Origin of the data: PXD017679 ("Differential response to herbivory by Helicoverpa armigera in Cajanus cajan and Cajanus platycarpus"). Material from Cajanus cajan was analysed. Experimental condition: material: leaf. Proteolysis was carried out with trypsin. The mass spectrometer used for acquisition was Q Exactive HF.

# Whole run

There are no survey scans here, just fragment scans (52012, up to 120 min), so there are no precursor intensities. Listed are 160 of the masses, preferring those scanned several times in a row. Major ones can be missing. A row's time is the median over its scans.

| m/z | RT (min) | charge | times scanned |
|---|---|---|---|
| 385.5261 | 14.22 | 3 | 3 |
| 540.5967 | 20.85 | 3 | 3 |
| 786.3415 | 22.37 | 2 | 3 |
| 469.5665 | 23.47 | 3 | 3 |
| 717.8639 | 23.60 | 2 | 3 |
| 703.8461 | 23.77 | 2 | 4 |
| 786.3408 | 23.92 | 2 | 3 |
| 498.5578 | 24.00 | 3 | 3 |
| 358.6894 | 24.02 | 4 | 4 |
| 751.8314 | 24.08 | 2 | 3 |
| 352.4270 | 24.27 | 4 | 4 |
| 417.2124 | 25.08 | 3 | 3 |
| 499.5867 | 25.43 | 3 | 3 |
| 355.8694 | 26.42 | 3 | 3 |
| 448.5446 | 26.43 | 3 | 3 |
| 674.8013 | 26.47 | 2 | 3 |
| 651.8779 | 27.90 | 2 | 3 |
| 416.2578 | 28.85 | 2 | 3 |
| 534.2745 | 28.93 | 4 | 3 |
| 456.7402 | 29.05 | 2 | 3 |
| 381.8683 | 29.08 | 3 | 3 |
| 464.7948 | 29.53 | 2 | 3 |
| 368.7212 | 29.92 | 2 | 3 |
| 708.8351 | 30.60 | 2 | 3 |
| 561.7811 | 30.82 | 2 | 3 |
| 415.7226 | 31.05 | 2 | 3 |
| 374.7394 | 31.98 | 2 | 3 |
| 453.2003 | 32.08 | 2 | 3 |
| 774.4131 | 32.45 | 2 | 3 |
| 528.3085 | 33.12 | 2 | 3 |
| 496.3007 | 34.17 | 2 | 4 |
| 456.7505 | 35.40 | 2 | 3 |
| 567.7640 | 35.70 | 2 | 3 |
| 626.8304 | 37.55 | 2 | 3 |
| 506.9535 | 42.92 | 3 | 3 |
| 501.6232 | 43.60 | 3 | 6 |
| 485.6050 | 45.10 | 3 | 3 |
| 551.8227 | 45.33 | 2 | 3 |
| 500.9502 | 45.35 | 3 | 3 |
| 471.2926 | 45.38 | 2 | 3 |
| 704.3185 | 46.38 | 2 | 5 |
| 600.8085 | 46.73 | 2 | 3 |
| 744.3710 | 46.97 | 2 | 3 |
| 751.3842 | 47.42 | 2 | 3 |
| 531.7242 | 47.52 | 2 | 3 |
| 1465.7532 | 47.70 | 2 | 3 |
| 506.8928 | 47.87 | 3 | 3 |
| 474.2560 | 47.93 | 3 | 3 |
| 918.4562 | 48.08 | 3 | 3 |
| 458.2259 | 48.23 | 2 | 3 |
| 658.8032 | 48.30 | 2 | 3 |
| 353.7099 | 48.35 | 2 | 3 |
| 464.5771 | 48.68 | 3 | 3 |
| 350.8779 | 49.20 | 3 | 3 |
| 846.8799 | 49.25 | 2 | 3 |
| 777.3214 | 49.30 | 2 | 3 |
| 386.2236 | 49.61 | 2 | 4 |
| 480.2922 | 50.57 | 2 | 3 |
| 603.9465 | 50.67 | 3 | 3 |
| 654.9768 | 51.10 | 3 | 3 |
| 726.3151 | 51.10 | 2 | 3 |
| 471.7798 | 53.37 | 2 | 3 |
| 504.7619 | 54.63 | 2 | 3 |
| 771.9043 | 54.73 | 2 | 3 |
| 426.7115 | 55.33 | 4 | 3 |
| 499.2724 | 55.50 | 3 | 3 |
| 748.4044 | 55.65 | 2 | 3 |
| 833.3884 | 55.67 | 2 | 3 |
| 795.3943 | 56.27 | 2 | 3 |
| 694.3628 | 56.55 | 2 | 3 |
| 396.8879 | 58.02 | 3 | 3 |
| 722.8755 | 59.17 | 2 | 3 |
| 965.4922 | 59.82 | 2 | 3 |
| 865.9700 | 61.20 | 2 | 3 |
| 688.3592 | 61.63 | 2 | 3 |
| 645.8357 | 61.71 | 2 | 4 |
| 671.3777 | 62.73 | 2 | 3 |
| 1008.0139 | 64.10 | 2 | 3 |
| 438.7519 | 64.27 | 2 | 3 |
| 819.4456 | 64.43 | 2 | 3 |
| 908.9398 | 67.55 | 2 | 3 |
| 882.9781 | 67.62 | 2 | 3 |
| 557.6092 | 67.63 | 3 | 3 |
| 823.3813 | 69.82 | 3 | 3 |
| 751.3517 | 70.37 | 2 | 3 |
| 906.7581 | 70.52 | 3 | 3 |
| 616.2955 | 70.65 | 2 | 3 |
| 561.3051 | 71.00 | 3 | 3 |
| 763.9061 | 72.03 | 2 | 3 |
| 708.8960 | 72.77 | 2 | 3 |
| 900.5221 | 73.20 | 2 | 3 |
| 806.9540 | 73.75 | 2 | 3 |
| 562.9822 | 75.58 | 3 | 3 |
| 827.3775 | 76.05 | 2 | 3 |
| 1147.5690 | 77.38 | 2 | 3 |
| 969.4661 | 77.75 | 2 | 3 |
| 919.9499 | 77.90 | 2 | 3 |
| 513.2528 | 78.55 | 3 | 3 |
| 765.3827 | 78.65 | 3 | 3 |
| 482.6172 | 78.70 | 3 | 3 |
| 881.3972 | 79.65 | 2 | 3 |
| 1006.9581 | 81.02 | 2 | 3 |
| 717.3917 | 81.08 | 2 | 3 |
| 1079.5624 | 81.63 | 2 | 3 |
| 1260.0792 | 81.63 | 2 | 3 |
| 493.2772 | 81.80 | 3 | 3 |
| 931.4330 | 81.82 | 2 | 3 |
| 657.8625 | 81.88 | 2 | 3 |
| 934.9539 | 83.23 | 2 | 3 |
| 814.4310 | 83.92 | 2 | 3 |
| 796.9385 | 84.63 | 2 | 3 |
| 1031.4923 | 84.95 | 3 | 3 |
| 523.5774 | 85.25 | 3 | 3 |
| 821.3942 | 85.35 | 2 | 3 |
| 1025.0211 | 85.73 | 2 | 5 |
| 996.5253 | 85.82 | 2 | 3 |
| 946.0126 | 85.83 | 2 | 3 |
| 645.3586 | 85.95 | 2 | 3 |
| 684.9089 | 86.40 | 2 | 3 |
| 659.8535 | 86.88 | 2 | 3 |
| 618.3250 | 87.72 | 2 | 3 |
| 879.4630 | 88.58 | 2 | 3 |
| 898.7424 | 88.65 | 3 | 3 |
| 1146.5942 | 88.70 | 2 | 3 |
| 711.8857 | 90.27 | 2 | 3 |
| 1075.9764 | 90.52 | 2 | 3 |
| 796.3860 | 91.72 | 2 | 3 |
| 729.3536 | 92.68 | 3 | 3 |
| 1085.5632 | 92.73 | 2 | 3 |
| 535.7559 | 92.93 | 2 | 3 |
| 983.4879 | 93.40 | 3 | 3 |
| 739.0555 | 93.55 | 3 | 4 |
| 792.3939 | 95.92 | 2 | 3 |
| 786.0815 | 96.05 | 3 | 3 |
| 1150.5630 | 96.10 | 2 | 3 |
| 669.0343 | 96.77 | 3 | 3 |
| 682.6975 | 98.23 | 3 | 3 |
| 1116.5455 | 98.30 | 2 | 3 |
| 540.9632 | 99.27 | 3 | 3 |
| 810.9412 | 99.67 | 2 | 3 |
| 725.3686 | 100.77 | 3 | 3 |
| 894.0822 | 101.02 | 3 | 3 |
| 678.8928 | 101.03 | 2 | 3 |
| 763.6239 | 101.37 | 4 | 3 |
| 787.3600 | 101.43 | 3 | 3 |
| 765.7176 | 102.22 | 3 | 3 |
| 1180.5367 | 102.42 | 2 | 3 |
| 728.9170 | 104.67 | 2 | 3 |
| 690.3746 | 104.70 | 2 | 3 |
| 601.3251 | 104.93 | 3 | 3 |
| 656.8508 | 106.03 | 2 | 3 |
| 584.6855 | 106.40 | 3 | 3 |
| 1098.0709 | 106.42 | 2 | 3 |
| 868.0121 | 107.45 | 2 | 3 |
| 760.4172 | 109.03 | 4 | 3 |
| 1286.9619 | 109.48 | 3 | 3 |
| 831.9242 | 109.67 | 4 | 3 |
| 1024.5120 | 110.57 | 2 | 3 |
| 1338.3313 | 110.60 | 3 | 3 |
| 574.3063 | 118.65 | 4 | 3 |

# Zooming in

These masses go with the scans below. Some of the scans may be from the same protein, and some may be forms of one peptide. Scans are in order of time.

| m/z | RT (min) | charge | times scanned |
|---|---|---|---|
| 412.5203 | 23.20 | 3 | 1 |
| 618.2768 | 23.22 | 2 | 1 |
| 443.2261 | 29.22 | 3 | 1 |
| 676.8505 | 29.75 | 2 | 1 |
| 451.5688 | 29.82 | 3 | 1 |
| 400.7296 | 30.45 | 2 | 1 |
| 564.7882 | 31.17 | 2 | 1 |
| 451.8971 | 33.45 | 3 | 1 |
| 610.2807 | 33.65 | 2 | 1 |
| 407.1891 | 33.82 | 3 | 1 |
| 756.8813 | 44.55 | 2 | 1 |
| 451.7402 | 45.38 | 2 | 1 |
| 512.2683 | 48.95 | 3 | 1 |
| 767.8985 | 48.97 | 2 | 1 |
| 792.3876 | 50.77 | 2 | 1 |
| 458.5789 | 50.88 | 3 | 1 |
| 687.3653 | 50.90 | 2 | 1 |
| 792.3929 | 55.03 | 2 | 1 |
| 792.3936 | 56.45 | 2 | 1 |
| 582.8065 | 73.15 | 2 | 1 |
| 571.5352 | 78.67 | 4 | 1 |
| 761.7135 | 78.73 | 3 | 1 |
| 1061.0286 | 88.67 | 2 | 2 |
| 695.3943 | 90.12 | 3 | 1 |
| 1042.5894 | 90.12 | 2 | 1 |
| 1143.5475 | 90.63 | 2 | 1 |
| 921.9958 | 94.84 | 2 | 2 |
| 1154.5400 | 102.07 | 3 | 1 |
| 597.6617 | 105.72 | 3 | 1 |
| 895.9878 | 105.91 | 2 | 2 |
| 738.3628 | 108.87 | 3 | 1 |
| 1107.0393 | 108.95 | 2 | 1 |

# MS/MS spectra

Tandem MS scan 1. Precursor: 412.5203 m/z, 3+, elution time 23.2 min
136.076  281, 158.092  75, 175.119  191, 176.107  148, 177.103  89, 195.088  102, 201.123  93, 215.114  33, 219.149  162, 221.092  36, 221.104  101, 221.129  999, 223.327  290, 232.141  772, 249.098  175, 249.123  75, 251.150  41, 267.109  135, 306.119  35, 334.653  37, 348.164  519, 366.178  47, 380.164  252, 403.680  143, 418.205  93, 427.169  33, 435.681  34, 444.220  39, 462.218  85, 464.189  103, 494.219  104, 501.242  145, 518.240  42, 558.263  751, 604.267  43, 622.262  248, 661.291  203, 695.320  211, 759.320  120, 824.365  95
Fragment matches:
175.119	y1
232.141	y2
418.205	y4
622.262	y6
759.320	y7
380.164	y7^2
494.219	y9^2
249.123	b2
158.092	y1-NH3
215.114	y2-NH3
501.242	y5-CH4SO
558.263	y6-CH4SO
695.320	y7-CH4SO
348.164	y7-CH4SO^2
824.365	y8-CH4SO
435.681	y8-H2O^2
462.218	y9-CH4SO^2
221.129	a2
195.088	internal-HG
249.098	internal-EH-H2O
267.109	internal-EH
366.178	internal-VEH
Top candidate: TFVEHGM[+15.9949]ADGR
Certainty: 99%
Could also be: none close
Source protein: monodehydroascorbate reductase (NADH) (KK1_014061, A0A151SV13)

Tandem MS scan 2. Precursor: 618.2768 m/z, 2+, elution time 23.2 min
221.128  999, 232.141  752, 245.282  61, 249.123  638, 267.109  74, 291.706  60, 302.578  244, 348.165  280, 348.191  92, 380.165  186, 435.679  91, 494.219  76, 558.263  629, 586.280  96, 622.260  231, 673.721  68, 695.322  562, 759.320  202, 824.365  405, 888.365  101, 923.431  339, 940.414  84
The same neutral mass as scan 1, at another charge and at about the same time. The peaks in common include scan 1's b2, y2, y6, y7, y7^2 and y9^2.
Fragment matches:
232.141	y2
622.260	y6
759.320	y7
380.165	y7^2
888.365	y8
494.219	y9^2
249.123	b2
348.191	b3
558.263	y6-CH4SO
695.322	y7-CH4SO
348.165	y7-CH4SO^2
824.365	y8-CH4SO
435.679	y8-H2O^2
923.431	y9-CH4SO
940.414	b9-CH4SO
221.128	a2
586.280	precursor-CH4SO^2
267.109	internal-EH
Top candidate: TFVEHGM[+15.9949]ADGR
Certainty: 99%
Could also be: none close
Source protein: monodehydroascorbate reductase (NADH) (KK1_014061, A0A151SV13)

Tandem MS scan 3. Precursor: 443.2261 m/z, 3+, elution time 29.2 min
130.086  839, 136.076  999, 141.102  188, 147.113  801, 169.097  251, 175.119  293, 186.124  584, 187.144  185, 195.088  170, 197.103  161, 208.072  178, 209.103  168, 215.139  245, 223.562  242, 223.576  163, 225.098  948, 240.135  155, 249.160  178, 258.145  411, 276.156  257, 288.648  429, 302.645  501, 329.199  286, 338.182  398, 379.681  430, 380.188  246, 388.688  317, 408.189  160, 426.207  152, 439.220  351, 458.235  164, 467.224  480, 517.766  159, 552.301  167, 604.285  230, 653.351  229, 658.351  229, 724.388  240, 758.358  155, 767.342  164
Fragment matches:
147.113	y1
276.156	y2
439.220	y3
552.301	y4
653.351	y5
724.388	y6
225.098	b2
338.182	b3
467.224	b4
604.285	b5
302.645	b5^2
388.688	b7^2
130.086	y1-NH3
258.145	y2-H2O
758.358	b7-H2O
379.681	b7-H2O^2
197.103	a2
187.144	internal-TL-CO
209.103	internal-HA
215.139	internal-TL
136.076	Y immonium
Top candidate: SHLEHATLYEK
Certainty: 99%
Could also be: none close
Source protein: Tetratricopeptide repeat protein 38 (KK1_012231, A0A151TG05)

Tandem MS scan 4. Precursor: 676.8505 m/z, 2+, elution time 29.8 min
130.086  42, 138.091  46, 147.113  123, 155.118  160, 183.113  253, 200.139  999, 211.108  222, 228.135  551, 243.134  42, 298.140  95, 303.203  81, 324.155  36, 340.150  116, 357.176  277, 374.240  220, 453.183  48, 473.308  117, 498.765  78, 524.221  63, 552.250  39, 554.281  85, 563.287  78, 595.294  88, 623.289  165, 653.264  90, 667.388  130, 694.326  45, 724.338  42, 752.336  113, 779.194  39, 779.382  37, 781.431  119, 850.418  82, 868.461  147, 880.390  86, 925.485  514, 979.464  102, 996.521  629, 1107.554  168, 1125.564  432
Fragment matches:
147.113	y1
303.203	y3
374.240	y4
473.308	y5
667.388	y7
781.431	y8
868.461	y9
925.485	y10
996.521	y11
498.765	y11^2
1125.564	y12
563.287	y12^2
228.135	b2
357.176	b3
880.390	b9
979.464	b10
130.086	y1-NH3
1107.554	y12-H2O
554.281	y12-H2O^2
211.108	b2-NH3
340.150	b3-NH3
200.139	a2
243.134	internal-LE
Top candidate: NLEAGSNGHVAGVK
Certainty: 99%
Could also be: none close
Source protein: monodehydroascorbate reductase (NADH) (KK1_014061, A0A151SV13)

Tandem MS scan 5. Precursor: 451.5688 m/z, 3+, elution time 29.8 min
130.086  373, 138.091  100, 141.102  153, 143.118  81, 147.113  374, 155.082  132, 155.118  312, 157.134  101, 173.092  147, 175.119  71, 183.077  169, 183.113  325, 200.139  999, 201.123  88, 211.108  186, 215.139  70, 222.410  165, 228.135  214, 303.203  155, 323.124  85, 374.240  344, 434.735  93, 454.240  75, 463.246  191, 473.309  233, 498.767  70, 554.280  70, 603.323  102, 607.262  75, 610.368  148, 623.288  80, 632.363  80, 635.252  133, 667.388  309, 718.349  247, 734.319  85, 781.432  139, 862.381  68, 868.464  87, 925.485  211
Same neutral mass as scan 4, in a different charge state and at about the same time. The peaks in common include that scan's y3, y4, y5, y7, y8, y9, y10 and y11^2.
Fragment matches:
147.113	y1
303.203	y3
374.240	y4
473.309	y5
610.368	y6
667.388	y7
781.432	y8
868.464	y9
434.735	y9^2
925.485	y10
463.246	y10^2
498.767	y11^2
228.135	b2
130.086	y1-NH3
454.240	y10-H2O^2
554.280	y12-H2O^2
211.108	b2-NH3
862.381	b9-H2O
200.139	a2
Top candidate: NLEAGSNGHVAGVK
Certainty: 99%
Could also be: none close
Source protein: monodehydroascorbate reductase (NADH) (KK1_014061, A0A151SV13)

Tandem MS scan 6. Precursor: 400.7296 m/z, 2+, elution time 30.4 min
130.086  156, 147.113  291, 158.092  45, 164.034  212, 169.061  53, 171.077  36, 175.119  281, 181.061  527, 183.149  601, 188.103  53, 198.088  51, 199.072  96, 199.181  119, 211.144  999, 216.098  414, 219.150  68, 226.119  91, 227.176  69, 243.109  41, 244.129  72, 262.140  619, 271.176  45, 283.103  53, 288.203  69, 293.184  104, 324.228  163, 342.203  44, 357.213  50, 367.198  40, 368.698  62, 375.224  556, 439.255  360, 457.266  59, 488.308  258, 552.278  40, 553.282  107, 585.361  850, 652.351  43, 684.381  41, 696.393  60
Fragment matches:
147.113	y1
262.140	y2
375.224	y3
488.308	y4
585.361	y5
293.184	y5^2
357.213	y6^2
216.098	b2
130.086	y1-NH3
244.129	y2-H2O
696.393	y6-NH3
198.088	b2-H2O
199.072	b2-NH3
188.103	a2
183.149	internal-PL-CO
199.181	internal-LI-CO
211.144	internal-PL
226.119	internal-QP
227.176	internal-LI
324.228	internal-PLI
342.203	internal-LID
439.255	internal-PLID
Top candidate: SQPLIDK
Certainty: 99%
Could also be: none close
Source protein: monodehydroascorbate reductase (NADH) (KK1_014061, A0A151SV13)

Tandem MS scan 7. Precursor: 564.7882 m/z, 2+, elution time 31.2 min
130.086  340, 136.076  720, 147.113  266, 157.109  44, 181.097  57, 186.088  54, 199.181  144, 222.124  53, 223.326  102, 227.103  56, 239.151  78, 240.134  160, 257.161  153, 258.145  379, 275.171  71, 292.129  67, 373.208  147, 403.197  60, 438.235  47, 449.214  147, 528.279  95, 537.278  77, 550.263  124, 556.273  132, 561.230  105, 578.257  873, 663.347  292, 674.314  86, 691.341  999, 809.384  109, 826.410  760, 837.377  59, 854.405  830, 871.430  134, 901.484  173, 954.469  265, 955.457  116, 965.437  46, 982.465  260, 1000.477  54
Fragment matches:
147.113	y1
275.171	y2
438.235	y3
449.214	b3
578.257	b4
691.341	b5
854.405	b6
982.465	b7
130.086	y1-NH3
257.161	y2-H2O
258.145	y2-NH3
561.230	b4-NH3
674.314	b5-NH3
837.377	b6-NH3
965.437	b7-NH3
550.263	a4
663.347	a5
826.410	a6
954.469	a7
556.273	precursor-NH3^2
292.129	internal-YQ
136.076	Y immonium
Top candidate: RYEELYQK
Certainty: 99%
Could also be: none close
Source protein: monodehydroascorbate reductase (NADH) (KK1_014061, A0A151SV13)

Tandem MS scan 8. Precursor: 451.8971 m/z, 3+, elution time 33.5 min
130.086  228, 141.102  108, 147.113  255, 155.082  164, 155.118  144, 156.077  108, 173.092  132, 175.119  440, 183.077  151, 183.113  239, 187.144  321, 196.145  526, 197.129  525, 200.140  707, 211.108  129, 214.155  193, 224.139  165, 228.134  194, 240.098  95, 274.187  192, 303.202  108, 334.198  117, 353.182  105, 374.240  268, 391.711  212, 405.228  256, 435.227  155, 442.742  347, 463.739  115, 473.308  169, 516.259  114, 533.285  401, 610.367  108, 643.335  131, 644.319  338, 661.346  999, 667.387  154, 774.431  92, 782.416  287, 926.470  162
Against scan 4, the neutral mass is about 0.98 Da heavier. Recurring here: that scan's b2, y1, y3, y4, y5 and y7. Shifted by that mass: scan 4's y8 to 782.416, y10 to 926.470.
Fragment matches:
147.113	y1
303.202	y3
374.240	y4
473.308	y5
610.367	y6
667.387	y7
334.198	y7^2
782.416	y8
391.711	y8^2
435.227	y9^2
926.470	y10
463.739	y10^2
228.134	b2
130.086	y1-NH3
211.108	b2-NH3
200.140	a2
Top candidate: NLEAGSN[+0.9840]GHVAGVK
Certainty: 99%
Could also be: none close
Source protein: monodehydroascorbate reductase (NADH) (KK1_014061, A0A151SV13)

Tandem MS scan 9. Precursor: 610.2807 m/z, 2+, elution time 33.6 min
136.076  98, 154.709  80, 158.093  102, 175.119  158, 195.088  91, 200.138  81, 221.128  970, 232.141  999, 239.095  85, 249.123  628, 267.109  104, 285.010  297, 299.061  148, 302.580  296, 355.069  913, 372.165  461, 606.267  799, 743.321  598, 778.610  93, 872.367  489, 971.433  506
Compared with scan 2, the neutral mass is about 15.99 Da lighter. The peaks in common include scan 2's b2 and y2. Moved by the same mass, divided by the ion's charge: scan 2's y6 to 606.267, y7 to 743.321, y7^2 to 372.165, y8 to 872.367.
Fragment matches:
175.119	y1
232.141	y2
606.267	y6
743.321	y7
372.165	y7^2
872.367	y8
971.433	y9
249.123	b2
158.093	y1-NH3
221.128	a2
195.088	internal-HG
267.109	internal-EH
Top candidate: TFVEHGMADGR
Certainty: 99%
Could also be: none close
Source protein: monodehydroascorbate reductase (NADH) (KK1_014061, A0A151SV13)

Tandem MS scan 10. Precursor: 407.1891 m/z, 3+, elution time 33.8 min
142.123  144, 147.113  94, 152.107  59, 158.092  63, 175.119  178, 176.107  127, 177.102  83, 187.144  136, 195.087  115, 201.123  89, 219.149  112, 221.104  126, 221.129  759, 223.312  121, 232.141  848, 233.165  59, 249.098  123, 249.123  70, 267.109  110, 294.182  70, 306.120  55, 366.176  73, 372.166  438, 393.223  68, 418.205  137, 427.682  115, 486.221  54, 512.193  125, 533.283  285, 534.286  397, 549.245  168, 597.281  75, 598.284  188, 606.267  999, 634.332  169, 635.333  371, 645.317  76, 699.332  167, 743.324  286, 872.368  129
Same neutral mass as scan 9, in a different charge state and at about the same time. Recurring here: that scan's b2, y1, y2, y6, y7, y7^2 and y8.
Fragment matches:
175.119	y1
232.141	y2
418.205	y4
549.245	y5
606.267	y6
743.324	y7
372.166	y7^2
872.368	y8
486.221	y9^2
249.123	b2
158.092	y1-NH3
427.682	y8-H2O^2
221.129	a2
195.087	internal-HG
249.098	internal-EH-H2O
267.109	internal-EH
366.176	internal-VEH
Top candidate: TFVEHGMADGR
Certainty: 99%
Could also be: none close
Source protein: monodehydroascorbate reductase (NADH) (KK1_014061, A0A151SV13)

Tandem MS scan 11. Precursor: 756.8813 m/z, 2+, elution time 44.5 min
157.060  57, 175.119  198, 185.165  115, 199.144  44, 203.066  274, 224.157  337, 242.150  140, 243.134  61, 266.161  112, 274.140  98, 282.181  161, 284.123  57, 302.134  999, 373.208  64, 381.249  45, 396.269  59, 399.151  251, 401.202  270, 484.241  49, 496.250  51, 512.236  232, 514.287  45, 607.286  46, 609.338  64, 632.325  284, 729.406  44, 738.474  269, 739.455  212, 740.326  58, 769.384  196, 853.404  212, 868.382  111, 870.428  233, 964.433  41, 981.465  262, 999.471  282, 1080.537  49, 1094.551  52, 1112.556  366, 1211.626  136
Fragment matches:
632.325	y5
769.384	y6
870.428	y7
999.471	y8
1112.556	y9
1211.626	y10
203.066	b2
302.134	b3
401.202	b4
514.287	b5
242.150	y2-H2O
243.134	y2-NH3
853.404	y7-NH3
981.465	y8-H2O
1094.551	y9-H2O
284.123	b3-H2O
274.140	a3
373.208	a4
199.144	internal-VV
266.161	internal-HK
496.250	internal-ETHK
Top candidate: SDVVIETHKEDQL
Certainty: 99%
Could also be: none close
Source protein: Ferredoxin (KK1_017756, A0A151T808)

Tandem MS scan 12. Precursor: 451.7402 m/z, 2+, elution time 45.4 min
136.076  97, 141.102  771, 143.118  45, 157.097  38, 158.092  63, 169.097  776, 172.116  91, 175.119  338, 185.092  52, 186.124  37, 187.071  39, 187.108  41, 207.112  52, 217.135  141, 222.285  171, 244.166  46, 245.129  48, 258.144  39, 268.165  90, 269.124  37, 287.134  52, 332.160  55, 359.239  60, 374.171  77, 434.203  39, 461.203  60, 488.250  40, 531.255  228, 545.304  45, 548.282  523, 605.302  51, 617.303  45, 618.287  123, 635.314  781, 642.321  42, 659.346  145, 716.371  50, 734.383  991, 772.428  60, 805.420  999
Fragment matches:
175.119	y1
548.282	y4
635.314	y5
734.383	y6
805.420	y7
169.097	b2
268.165	b3
158.092	y1-NH3
287.134	y2-NH3
434.203	y3-NH3
531.255	y4-NH3
617.303	y5-H2O
618.287	y5-NH3
716.371	y6-H2O
141.102	a2
157.097	internal-SP-CO
185.092	internal-SP
187.108	internal-VS
217.135	internal-PF-CO
245.129	internal-PF
258.144	internal-AVS
332.160	internal-SPF
374.171	internal-PFE
461.203	internal-SPFE
Top candidate: PAVSPFER
Certainty: 99%
Could also be: none close
Source protein: monodehydroascorbate reductase (NADH) (KK1_014061, A0A151SV13)

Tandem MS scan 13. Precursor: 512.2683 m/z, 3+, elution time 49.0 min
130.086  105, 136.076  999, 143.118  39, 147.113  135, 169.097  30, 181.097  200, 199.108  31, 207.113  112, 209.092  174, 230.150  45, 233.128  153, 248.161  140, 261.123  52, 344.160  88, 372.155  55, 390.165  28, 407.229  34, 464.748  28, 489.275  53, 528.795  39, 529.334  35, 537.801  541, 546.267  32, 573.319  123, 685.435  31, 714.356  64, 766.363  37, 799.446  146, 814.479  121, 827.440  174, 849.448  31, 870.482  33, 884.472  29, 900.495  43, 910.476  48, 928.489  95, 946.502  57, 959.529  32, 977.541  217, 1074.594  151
Fragment matches:
147.113	y1
248.161	y2
529.334	y5
685.435	y6
814.479	y7
977.541	y8
489.275	y8^2
1074.594	y9
537.801	y9^2
573.319	y10^2
390.165	b3
130.086	y1-NH3
230.150	y2-H2O
959.529	y8-H2O
528.795	y9-H2O^2
209.092	b2-H2O
372.155	b3-H2O
199.108	a2
169.097	internal-AP
233.128	internal-PY-CO
261.123	internal-PY
546.267	internal-PYER
714.356	internal-PYERPA
136.076	Y immonium
Top candidate: EPYAPYERPALTK
Certainty: 99%
Could also be: none close
Source protein: monodehydroascorbate reductase (NADH) (KK1_014061, A0A151SV13)

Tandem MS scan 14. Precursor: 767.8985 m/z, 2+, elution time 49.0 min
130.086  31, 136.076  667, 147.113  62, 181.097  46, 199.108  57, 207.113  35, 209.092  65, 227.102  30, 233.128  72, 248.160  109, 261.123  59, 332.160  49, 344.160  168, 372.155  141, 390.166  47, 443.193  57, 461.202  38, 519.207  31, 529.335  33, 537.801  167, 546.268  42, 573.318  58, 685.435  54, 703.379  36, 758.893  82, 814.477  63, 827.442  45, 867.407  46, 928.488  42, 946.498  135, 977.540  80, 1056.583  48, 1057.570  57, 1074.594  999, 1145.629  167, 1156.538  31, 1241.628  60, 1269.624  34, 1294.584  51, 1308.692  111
Same neutral mass as scan 13, in a different charge state and at about the same time. Shared peaks include scan 13's y2, y5, y6, y7, y8, y9, y9^2 and y10^2.
Fragment matches:
147.113	y1
248.160	y2
529.335	y5
685.435	y6
814.477	y7
977.540	y8
1074.594	y9
537.801	y9^2
1145.629	y10
573.318	y10^2
1308.692	y11
703.379	y12^2
227.102	b2
390.166	b3
461.202	b4
130.086	y1-NH3
1056.583	y9-H2O
1057.570	y9-NH3
209.092	b2-H2O
372.155	b3-H2O
443.193	b4-H2O
1156.538	b10-H2O
1269.624	b11-H2O
199.108	a2
758.893	precursor-H2O^2
233.128	internal-PY-CO
261.123	internal-PY
332.160	internal-PYA
546.268	internal-PYER
136.076	Y immonium
Top candidate: EPYAPYERPALTK
Certainty: 99%
Could also be: none close
Source protein: monodehydroascorbate reductase (NADH) (KK1_014061, A0A151SV13)

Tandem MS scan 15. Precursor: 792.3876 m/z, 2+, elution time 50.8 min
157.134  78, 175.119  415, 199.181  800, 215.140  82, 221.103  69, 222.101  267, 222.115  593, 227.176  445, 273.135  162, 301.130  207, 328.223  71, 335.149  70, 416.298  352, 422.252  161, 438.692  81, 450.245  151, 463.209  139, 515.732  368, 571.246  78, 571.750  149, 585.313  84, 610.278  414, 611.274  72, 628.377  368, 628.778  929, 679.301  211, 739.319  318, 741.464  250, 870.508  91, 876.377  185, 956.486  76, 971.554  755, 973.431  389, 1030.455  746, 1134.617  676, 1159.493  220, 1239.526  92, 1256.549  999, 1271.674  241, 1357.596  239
Fragment matches: none
Top candidate: unknown

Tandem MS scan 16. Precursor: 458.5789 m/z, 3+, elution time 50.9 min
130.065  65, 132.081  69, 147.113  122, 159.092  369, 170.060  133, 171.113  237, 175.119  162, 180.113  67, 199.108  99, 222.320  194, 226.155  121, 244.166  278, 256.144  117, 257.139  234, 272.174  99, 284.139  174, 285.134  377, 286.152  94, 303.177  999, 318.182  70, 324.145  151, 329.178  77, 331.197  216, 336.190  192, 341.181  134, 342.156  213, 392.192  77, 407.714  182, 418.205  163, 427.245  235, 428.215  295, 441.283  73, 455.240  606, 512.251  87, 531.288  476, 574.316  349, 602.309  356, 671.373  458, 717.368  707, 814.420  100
Fragment matches:
147.113	y1
244.166	y2
331.197	y3
574.316	y5
671.373	y6
336.190	y6^2
285.134	b2
342.156	b3
455.240	b4
602.309	b5
226.155	y2-H2O
441.283	y4-H2O
324.145	b3-H2O
257.139	a2
427.245	a4
318.182	internal-FGL
341.181	internal-PDK
428.215	internal-PDKS
Top candidate: HFGLFTPDKSPK
Certainty: 99%
Could also be: none close
Source protein: glucan endo-1,3-beta-D-glucosidase (KK1_021670, A0A151TLY4)
Probable second peptide in the scan: TPWLDQR [z=2] - y1 175.119, b2 199.108, y2 303.177, y3 418.205, y4 531.288, y5 717.368, y6 814.420

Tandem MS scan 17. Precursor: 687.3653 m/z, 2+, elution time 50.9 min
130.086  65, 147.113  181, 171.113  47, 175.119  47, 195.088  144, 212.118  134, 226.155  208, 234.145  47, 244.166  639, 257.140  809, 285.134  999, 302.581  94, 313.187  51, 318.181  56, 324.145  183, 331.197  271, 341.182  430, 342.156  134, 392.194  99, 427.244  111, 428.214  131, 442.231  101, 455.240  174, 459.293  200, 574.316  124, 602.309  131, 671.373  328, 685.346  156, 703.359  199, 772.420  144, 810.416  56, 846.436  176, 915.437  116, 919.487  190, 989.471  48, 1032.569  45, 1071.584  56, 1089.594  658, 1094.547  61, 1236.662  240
Same neutral mass as scan 16, at another charge and at about the same time. Shared peaks include scan 16's b3, b4, b5, y1, y2, y3, y5 and y6.
Fragment matches:
147.113	y1
244.166	y2
331.197	y3
459.293	y4
574.316	y5
671.373	y6
772.420	y7
919.487	y8
1032.569	y9
1089.594	y10
1236.662	y11
285.134	b2
342.156	b3
455.240	b4
602.309	b5
703.359	b6
915.437	b8
130.086	y1-NH3
226.155	y2-H2O
313.187	y3-H2O
1071.584	y10-H2O
324.145	b3-H2O
685.346	b6-H2O
257.140	a2
427.244	a4
171.113	internal-GL
318.181	internal-FGL
341.182	internal-PDK
428.214	internal-PDKS
442.231	internal-TPDK
Top candidate: HFGLFTPDKSPK
Certainty: 99%
Could also be: none close
Source protein: glucan endo-1,3-beta-D-glucosidase (KK1_021670, A0A151TLY4)

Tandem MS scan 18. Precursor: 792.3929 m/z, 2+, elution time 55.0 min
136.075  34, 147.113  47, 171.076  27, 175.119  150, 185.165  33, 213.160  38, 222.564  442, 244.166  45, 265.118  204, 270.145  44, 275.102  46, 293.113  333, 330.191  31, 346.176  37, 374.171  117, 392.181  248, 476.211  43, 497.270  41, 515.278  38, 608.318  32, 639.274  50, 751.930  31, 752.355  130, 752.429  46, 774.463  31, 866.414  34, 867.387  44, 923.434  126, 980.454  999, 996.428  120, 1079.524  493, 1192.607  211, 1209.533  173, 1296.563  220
Fragment matches:
175.119	y1
608.318	y6
866.414	y9
923.434	y10
980.454	y11
1079.524	y12
1192.607	y13
293.113	b2
392.181	b3
275.102	b2-H2O
374.171	b3-H2O
265.118	a2
185.165	internal-VI-CO
213.160	internal-VI
136.075	Y immonium
Top candidate: EYVIVGGGNSAGYAAR
Certainty: 99%
Could also be: none close
Source protein: monodehydroascorbate reductase (NADH) (KK1_014061, A0A151SV13)
Probable second peptide in the scan: STVSGGVEDIYGEDR [z=2] - y4 476.211, y5 639.274, y6 752.355, y7 867.387, y8 996.428, y11 1209.533, y12 1296.563

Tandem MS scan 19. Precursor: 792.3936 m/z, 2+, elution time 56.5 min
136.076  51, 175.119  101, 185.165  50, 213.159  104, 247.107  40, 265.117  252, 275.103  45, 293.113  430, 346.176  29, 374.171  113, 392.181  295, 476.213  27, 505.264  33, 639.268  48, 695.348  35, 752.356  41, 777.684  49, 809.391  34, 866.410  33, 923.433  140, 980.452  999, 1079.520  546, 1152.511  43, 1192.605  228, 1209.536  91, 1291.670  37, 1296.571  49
The same precursor as scan 18. Recurring here: scan 18's b2, b3, y1, y9, y10, y11, y12 and y13.
Fragment matches:
175.119	y1
695.348	y7
809.391	y8
866.410	y9
923.433	y10
980.452	y11
1079.520	y12
1192.605	y13
1291.670	y14
293.113	b2
392.181	b3
505.264	b4
275.103	b2-H2O
374.171	b3-H2O
265.117	a2
185.165	internal-VI-CO
213.159	internal-VI
136.076	Y immonium
Top candidate: EYVIVGGGNSAGYAAR
Certainty: 99%
Could also be: none close
Source protein: monodehydroascorbate reductase (NADH) (KK1_014061, A0A151SV13)

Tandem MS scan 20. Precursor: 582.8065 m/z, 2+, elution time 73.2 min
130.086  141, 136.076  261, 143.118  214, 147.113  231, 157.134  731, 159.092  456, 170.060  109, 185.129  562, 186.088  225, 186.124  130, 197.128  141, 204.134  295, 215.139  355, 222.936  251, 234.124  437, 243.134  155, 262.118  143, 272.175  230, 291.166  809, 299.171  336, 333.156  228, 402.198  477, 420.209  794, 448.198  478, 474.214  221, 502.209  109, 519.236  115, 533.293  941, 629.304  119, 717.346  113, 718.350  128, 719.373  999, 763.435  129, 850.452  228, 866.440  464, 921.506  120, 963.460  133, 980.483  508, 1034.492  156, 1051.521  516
Fragment matches:
147.113	y1
204.134	y2
291.166	y3
420.209	y4
533.293	y5
719.373	y6
866.440	y7
980.483	y8
1051.521	y9
185.129	b2
299.171	b3
130.086	y1-NH3
186.124	y2-H2O
402.198	y4-H2O
963.460	y8-NH3
1034.492	y9-NH3
157.134	a2
186.088	internal-AN
215.139	internal-IE-CO
234.124	internal-NF-CO
243.134	internal-IE
262.118	internal-NF
333.156	internal-ANF
448.198	internal-NFW
519.236	internal-ANFW
159.092	W immonium
Top candidate: IANFWIESGK
Certainty: 99%
Could also be: none close
Source protein: monodehydroascorbate reductase (NADH) (KK1_014061, A0A151SV13)

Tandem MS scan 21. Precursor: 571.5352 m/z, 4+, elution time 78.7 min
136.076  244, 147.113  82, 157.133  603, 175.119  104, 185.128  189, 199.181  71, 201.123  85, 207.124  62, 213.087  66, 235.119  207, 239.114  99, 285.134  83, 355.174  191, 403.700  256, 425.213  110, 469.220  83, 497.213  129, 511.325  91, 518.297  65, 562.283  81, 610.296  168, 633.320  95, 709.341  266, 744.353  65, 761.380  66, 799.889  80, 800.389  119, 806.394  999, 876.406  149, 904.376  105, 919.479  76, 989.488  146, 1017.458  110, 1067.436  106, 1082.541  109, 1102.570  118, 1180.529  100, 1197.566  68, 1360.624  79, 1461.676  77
Fragment matches:
175.119	y1
425.213	y3
709.341	y5
355.174	y5^2
806.394	y6
403.700	y6^2
919.479	y7
1082.541	y8
1197.566	y9
1360.624	y10
1461.676	y11
185.128	b2
157.133	a2
201.123	internal-LS
207.124	internal-PH-CO
235.119	internal-PH
239.114	internal-TH
285.134	internal-HF
136.076	Y immonium
Top candidate: ALLSAQTHTYDYLPHFYSR
Certainty: 99%
Could also be: none close
Source protein: monodehydroascorbate reductase (NADH) (KK1_014061, A0A151SV13)

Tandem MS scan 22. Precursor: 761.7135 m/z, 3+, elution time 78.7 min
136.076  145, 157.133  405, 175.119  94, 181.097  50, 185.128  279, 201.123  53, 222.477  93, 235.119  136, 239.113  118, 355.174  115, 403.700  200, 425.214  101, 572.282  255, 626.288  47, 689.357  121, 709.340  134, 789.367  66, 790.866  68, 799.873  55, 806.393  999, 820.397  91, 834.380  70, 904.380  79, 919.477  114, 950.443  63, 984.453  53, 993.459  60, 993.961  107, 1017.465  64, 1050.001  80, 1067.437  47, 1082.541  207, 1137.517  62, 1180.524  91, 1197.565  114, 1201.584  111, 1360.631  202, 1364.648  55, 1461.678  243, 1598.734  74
Same neutral mass as scan 21, in a different charge state and at about the same time. Recurring here: that scan's y5^2, y6, y6^2, y7, y8, y9, y10 and y11.
Fragment matches:
175.119	y1
425.214	y3
572.282	y4
709.340	y5
355.174	y5^2
806.393	y6
403.700	y6^2
919.477	y7
1082.541	y8
1197.565	y9
1360.631	y10
1461.678	y11
1598.734	y12
799.873	y12^2
993.459	y16^2
1050.001	y17^2
185.128	b2
1201.584	b11
1364.648	b12
789.367	y6-NH3
790.866	y12-H2O^2
984.453	y16-H2O^2
157.133	a2
201.123	internal-LS
235.119	internal-PH
239.113	internal-TH
136.076	Y immonium
993.961	y16^2 M+1
Top candidate: ALLSAQTHTYDYLPHFYSR
Certainty: 99%
Could also be: none close
Source protein: monodehydroascorbate reductase (NADH) (KK1_014061, A0A151SV13)

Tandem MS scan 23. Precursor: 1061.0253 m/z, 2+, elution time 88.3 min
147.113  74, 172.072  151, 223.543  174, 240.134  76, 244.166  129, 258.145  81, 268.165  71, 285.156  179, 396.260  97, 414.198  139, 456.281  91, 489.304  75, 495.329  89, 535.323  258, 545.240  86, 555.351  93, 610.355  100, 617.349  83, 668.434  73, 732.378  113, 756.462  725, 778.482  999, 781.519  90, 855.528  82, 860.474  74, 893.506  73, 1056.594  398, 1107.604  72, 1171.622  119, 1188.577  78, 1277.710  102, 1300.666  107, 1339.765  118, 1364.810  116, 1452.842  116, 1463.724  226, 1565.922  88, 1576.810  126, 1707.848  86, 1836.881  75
Fragment matches:
147.113	y1
617.349	y5
732.378	y6
860.474	y7
1056.594	y9
1171.622	y10
1300.666	y11
1463.724	y12
1576.810	y13
1707.848	y14
1836.881	y15
172.072	b2
285.156	b3
414.198	b4
545.240	b5
258.145	y2-H2O
456.281	internal-VKDI
Top candidate: NGIEMLYEDPVKDIDIEK
Certainty: 99%
Could also be: none close
Source protein: monodehydroascorbate reductase (NADH) (KK1_014061, A0A151SV13)

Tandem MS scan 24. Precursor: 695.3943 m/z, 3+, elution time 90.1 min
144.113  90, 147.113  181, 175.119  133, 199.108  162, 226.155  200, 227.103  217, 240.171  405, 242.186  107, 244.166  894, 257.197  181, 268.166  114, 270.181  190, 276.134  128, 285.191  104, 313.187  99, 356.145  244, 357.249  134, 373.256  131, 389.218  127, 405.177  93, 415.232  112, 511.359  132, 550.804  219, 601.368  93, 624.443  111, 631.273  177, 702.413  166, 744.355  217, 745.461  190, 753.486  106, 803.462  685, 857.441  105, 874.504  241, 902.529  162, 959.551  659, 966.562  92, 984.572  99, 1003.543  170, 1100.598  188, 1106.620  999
Fragment matches:
147.113	y1
244.166	y2
357.249	y3
745.461	y6
874.504	y7
1003.543	y8
1100.598	y9
550.804	y9^2
242.186	b2
511.359	b5
624.443	b6
753.486	b7
984.572	b10
226.155	y2-H2O
966.562	b10-H2O
270.181	internal-GVL
285.191	internal-KGV
356.145	internal-PEE
389.218	internal-FQL
405.177	internal-EFQ
631.273	internal-PEEFQ
744.355	internal-PEEFQL
Top candidate: LKGVLLESGSPEEFQLLPK
Certainty: 99%
Could also be: none close
Source protein: monodehydroascorbate reductase (NADH) (KK1_014061, A0A151SV13)

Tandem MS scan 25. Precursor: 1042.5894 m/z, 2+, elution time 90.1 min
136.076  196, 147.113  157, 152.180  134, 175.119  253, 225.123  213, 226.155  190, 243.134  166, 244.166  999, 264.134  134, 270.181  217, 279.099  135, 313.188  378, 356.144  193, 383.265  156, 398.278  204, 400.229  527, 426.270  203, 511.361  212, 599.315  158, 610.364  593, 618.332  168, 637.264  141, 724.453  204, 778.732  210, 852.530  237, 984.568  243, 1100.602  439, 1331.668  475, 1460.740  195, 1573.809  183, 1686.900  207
Same neutral mass as scan 24, at another charge and at about the same time. Recurring here: that scan's b5, b10, y1, y2 and y9.
Fragment matches:
147.113	y1
244.166	y2
1100.602	y9
1460.740	y13
1573.809	y14
1686.900	y15
398.278	b4
511.361	b5
984.568	b10
226.155	y2-H2O
225.123	internal-LE-H2O
243.134	internal-LE
270.181	internal-GVL
356.144	internal-PEE
383.265	internal-GVLL
Top candidate: LKGVLLESGSPEEFQLLPK
Certainty: 90%
Could also be: none close
Source protein: monodehydroascorbate reductase (NADH) (KK1_014061, A0A151SV13)

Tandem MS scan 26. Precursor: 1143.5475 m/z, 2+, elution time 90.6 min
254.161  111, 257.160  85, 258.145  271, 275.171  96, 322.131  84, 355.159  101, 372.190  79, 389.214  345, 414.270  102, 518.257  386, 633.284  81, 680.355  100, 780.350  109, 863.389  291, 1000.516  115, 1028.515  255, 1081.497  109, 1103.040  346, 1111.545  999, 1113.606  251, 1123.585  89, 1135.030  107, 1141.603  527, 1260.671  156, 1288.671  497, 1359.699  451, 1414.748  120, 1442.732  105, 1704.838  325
Fragment matches:
275.171	y2
389.214	y3
518.257	y4
633.284	y5
780.350	y6
254.161	b2
1028.515	b9
1141.603	b10
1288.671	b11
1359.699	b12
680.355	b12^2
257.160	y2-H2O
258.145	y2-NH3
372.190	y3-NH3
863.389	y7-CH4SO
1081.497	y9-CH4SO
1123.585	b10-H2O
1442.732	b13-CH4SO
1704.838	b15-CH4SO
1000.516	a9
1113.606	a10
1260.671	a11
1111.545	precursor-CH4SO^2
1135.030	precursor-NH3^2
Top candidate: RPGGPIE[+57.0215]TYLFAM[+15.9949]FDENQK
Certainty: 65%
Could also be: none close
Source protein: glucan endo-1,3-beta-D-glucosidase (KK1_021670, A0A151TLY4), if the peptide is right

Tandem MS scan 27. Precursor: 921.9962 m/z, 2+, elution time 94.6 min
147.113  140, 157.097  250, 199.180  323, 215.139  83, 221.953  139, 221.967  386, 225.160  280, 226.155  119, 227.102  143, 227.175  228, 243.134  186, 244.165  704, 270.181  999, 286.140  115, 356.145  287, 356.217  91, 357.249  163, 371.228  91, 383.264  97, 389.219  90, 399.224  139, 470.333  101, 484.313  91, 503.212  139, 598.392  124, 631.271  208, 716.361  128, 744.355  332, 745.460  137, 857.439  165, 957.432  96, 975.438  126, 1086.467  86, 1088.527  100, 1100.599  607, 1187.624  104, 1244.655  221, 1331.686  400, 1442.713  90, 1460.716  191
Compared with scan 24, this peptide measures about 241.18 Da lighter. The peaks in common include that scan's y1, y2, y3, y6 and y9. Moved by the same mass: that scan's b5 to 270.181 (b3 here), b6 to 383.264 (b4 here).
Fragment matches:
147.113	y1
244.165	y2
357.249	y3
470.333	y4
598.392	y5
745.460	y6
1100.599	y9
1187.624	y10
1244.655	y11
1331.686	y12
1460.716	y13
157.097	b2
270.181	b3
383.264	b4
226.155	y2-H2O
1442.713	y13-H2O
199.180	internal-LL-CO
215.139	internal-LE-CO
227.102	internal-PE
227.175	internal-LL
243.134	internal-LE
356.145	internal-PEE
356.217	internal-LLE
389.219	internal-FQL
503.212	internal-PEEF
631.271	internal-PEEFQ
744.355	internal-PEEFQL
Top candidate: GVLLESGSPEEFQLLPK
Certainty: 99%
Could also be: none close
Source protein: monodehydroascorbate reductase (NADH) (KK1_014061, A0A151SV13)

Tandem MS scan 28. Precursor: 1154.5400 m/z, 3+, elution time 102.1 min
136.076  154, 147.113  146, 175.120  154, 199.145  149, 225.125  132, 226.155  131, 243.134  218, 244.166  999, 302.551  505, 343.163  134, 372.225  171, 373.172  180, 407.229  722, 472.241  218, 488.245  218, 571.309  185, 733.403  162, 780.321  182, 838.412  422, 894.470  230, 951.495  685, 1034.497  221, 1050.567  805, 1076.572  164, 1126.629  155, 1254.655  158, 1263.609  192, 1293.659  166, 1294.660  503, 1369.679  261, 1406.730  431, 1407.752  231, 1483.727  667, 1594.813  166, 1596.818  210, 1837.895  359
Fragment matches:
147.113	y1
244.166	y2
407.229	y3
838.412	y7
951.495	y8
1050.567	y9
1254.655	y11
1369.679	y12
1483.727	y13
1596.818	y14
199.145	b2
472.241	b5
571.309	b6
226.155	y2-H2O
343.163	internal-VDQ
373.172	internal-VSGE
136.076	Y immonium
Top candidate: VVSGEVDQSDSSFLDDGQINDGFVLTC[+57.0215]VAYPK
Certainty: 90%
Could also be: none close
Source protein: Ferredoxin (KK1_017756, A0A151T808)

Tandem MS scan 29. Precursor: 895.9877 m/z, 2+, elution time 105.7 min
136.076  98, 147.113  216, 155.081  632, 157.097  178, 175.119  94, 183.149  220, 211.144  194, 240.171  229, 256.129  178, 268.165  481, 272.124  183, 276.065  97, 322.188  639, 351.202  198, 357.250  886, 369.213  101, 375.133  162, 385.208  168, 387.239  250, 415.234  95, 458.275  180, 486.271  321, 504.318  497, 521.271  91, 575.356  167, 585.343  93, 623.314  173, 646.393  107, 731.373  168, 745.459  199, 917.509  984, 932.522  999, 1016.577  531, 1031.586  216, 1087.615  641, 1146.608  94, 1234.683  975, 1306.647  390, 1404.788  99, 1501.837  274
Fragment matches:
147.113	y1
357.250	y3
504.318	y4
575.356	y5
646.393	y6
745.459	y7
917.509	y9
1016.577	y10
1087.615	y11
1234.683	y12
1404.788	y14
1501.837	y15
272.124	b3-H2O
155.081	internal-PG
183.149	internal-PL-CO
211.144	internal-PL
256.129	internal-TPG
268.165	internal-PGI
369.213	internal-TPGI
415.234	internal-PGIF
486.271	internal-PGIFA
585.343	internal-PGIFAV
Top candidate: TSTPGIFAVGDVAAFPLK
Certainty: 99%
Could also be: none close
Source protein: monodehydroascorbate reductase (NADH) (KK1_014061, A0A151SV13)
Probable second peptide in the scan: GVLDVC[+57.0215]DVPLVSVDFR [z=2] - b2 157.097, y1 175.119, y2 322.188, b4 385.208, y5 623.314, y8 932.522, y9 1031.586, y10 1146.608, y11 1306.647

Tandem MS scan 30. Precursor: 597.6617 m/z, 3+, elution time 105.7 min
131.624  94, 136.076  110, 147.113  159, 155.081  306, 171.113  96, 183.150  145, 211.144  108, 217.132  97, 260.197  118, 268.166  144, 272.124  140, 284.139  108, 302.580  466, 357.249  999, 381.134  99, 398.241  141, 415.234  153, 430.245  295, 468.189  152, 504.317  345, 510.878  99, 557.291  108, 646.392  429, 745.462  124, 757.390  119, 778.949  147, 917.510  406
The same neutral mass as scan 29, in a different charge state and at about the same time. Recurring here: that scan's y1, y3, y4, y6, y7 and y9.
Fragment matches:
147.113	y1
260.197	y2
357.249	y3
504.317	y4
646.392	y6
745.462	y7
917.510	y9
557.291	b6
272.124	b3-H2O
757.390	b8-H2O
155.081	internal-PG
171.113	internal-GI
183.150	internal-PL-CO
211.144	internal-PL
268.166	internal-PGI
415.234	internal-PGIF
Top candidate: TSTPGIFAVGDVAAFPLK
Certainty: 90%
Could also be: none close
Source protein: monodehydroascorbate reductase (NADH) (KK1_014061, A0A151SV13)

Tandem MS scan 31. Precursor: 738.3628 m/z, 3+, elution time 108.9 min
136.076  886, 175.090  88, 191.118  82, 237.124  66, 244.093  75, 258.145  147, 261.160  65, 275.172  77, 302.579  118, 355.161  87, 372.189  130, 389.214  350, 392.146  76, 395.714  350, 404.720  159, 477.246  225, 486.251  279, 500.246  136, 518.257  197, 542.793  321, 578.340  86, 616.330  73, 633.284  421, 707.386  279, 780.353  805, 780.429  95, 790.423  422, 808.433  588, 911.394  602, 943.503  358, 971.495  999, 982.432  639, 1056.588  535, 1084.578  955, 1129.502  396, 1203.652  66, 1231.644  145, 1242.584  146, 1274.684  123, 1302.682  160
Fragment matches:
275.172	y2
389.214	y3
518.257	y4
633.284	y5
780.353	y6
911.394	y7
982.432	y8
1129.502	y9
1242.584	y10
578.340	b6
707.386	b7
808.433	b8
404.720	b8^2
971.495	b9
486.251	b9^2
1084.578	b10
542.793	b10^2
1231.644	b11
616.330	b11^2
1302.682	b12
258.145	y2-NH3
372.189	y3-NH3
500.246	y4-H2O
790.423	b8-H2O
395.714	b8-H2O^2
477.246	b9-H2O^2
943.503	a9
1056.588	a10
1203.652	a11
1274.684	a12
244.093	internal-EN
261.160	internal-LF
392.146	internal-FDE
136.076	Y immonium
Top candidate: RPGGPIETYLFAMFDENQK
Certainty: 99%
Could also be: none close
Source protein: glucan endo-1,3-beta-D-glucosidase (KK1_021670, A0A151TLY4)

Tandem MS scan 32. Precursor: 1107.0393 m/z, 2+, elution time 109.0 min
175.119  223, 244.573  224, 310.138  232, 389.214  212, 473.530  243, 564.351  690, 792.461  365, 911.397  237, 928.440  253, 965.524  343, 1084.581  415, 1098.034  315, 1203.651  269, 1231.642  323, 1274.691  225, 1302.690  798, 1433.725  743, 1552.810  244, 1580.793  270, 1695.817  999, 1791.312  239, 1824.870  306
The same neutral mass as scan 31, at another charge and at about the same time. Shared peaks include that scan's b10, b11, b12, y3 and y7.
Fragment matches:
389.214	y3
911.397	y7
1084.581	b10
1231.642	b11
1302.690	b12
1433.725	b13
1580.793	b14
1695.817	b15
1824.870	b16
1203.651	a11
1274.691	a12
1098.034	precursor-H2O^2
Top candidate: RPGGPIETYLFAMFDENQK
Certainty: 90%
Could also be: none close
Source protein: glucan endo-1,3-beta-D-glucosidase (KK1_021670, A0A151TLY4)

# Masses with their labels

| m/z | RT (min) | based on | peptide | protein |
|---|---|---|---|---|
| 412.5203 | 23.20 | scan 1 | TFVEHGM[+15.9949]ADGR | monodehydroascorbate reductase (NADH) (A0A151SV13) |
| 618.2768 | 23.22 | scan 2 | TFVEHGM[+15.9949]ADGR | monodehydroascorbate reductase (NADH) (A0A151SV13) |
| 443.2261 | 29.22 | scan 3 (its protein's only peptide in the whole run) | SHLEHATLYEK | Tetratricopeptide repeat protein 38 (A0A151TG05) (rests on one peptide) |
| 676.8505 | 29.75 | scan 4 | NLEAGSNGHVAGVK | monodehydroascorbate reductase (NADH) (A0A151SV13) |
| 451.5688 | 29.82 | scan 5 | NLEAGSNGHVAGVK | monodehydroascorbate reductase (NADH) (A0A151SV13) |
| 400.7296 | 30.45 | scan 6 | SQPLIDK | monodehydroascorbate reductase (NADH) (A0A151SV13) |
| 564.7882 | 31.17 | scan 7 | RYEELYQK | monodehydroascorbate reductase (NADH) (A0A151SV13) |
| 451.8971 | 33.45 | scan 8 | NLEAGSN[+0.9840]GHVAGVK | monodehydroascorbate reductase (NADH) (A0A151SV13) |
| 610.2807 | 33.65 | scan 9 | TFVEHGMADGR | monodehydroascorbate reductase (NADH) (A0A151SV13) |
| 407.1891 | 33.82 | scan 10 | TFVEHGMADGR | monodehydroascorbate reductase (NADH) (A0A151SV13) |
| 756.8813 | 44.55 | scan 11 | SDVVIETHKEDQL | Ferredoxin (A0A151T808) |
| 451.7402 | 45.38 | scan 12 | PAVSPFER | monodehydroascorbate reductase (NADH) (A0A151SV13) |
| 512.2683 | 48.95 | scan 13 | EPYAPYERPALTK | monodehydroascorbate reductase (NADH) (A0A151SV13) |
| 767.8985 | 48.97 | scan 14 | EPYAPYERPALTK | monodehydroascorbate reductase (NADH) (A0A151SV13) |
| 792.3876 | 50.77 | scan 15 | unknown | - |
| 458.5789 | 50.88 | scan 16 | HFGLFTPDKSPK | glucan endo-1,3-beta-D-glucosidase (A0A151TLY4) |
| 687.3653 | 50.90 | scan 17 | HFGLFTPDKSPK | glucan endo-1,3-beta-D-glucosidase (A0A151TLY4) |
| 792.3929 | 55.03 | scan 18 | EYVIVGGGNSAGYAAR | monodehydroascorbate reductase (NADH) (A0A151SV13) |
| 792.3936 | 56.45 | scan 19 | EYVIVGGGNSAGYAAR | monodehydroascorbate reductase (NADH) (A0A151SV13) |
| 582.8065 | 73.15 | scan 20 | IANFWIESGK | monodehydroascorbate reductase (NADH) (A0A151SV13) |
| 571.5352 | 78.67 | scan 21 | ALLSAQTHTYDYLPHFYSR | monodehydroascorbate reductase (NADH) (A0A151SV13) |
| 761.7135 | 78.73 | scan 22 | ALLSAQTHTYDYLPHFYSR | monodehydroascorbate reductase (NADH) (A0A151SV13) |
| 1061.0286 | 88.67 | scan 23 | NGIEMLYEDPVKDIDIEK | monodehydroascorbate reductase (NADH) (A0A151SV13) |
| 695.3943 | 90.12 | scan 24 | LKGVLLESGSPEEFQLLPK | monodehydroascorbate reductase (NADH) (A0A151SV13) |
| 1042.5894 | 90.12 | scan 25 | LKGVLLESGSPEEFQLLPK | monodehydroascorbate reductase (NADH) (A0A151SV13) |
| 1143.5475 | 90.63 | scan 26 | RPGGPIE[+57.0215]TYLFAM[+15.9949]FDENQK (uncertain) | glucan endo-1,3-beta-D-glucosidase (A0A151TLY4), if the peptide is right |
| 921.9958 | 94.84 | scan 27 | GVLLESGSPEEFQLLPK | monodehydroascorbate reductase (NADH) (A0A151SV13) |
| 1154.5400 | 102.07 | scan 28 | VVSGEVDQSDSSFLDDGQINDGFVLTC[+57.0215]VAYPK | Ferredoxin (A0A151T808) |
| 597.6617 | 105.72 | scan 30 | TSTPGIFAVGDVAAFPLK | monodehydroascorbate reductase (NADH) (A0A151SV13) |
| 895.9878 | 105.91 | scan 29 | TSTPGIFAVGDVAAFPLK | monodehydroascorbate reductase (NADH) (A0A151SV13) |
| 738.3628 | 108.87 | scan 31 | RPGGPIETYLFAMFDENQK | glucan endo-1,3-beta-D-glucosidase (A0A151TLY4) |
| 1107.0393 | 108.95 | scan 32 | RPGGPIETYLFAMFDENQK | glucan endo-1,3-beta-D-glucosidase (A0A151TLY4) |

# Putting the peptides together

- Scans 1, 2, 4, 5, 6, 7, 8, 9, 10, 12, 13, 14, 18, 19, 20, 21, 22, 23, 24, 25, 27, 29 and 30: 13 peptides of monodehydroascorbate reductase (NADH) (KK1_014061, A0A151SV13). These scans cover residues 56-82, 89-101, 136-153, 257-264, 277-290, 310-317, 335-352, 376-394, 427-455 and 459-465 of its 491 residues.
- Scans 11 and 28: 2 peptides of Ferredoxin (KK1_017756, A0A151T808). These scans cover residues 100-144 of its 144 residues.
- Scans 16, 17, 31 and 32: 2 peptides of glucan endo-1,3-beta-D-glucosidase (KK1_021670, A0A151TLY4). These scans cover residues 332-350 and 358-369 of its 375 residues. Scan 26 may belong here too.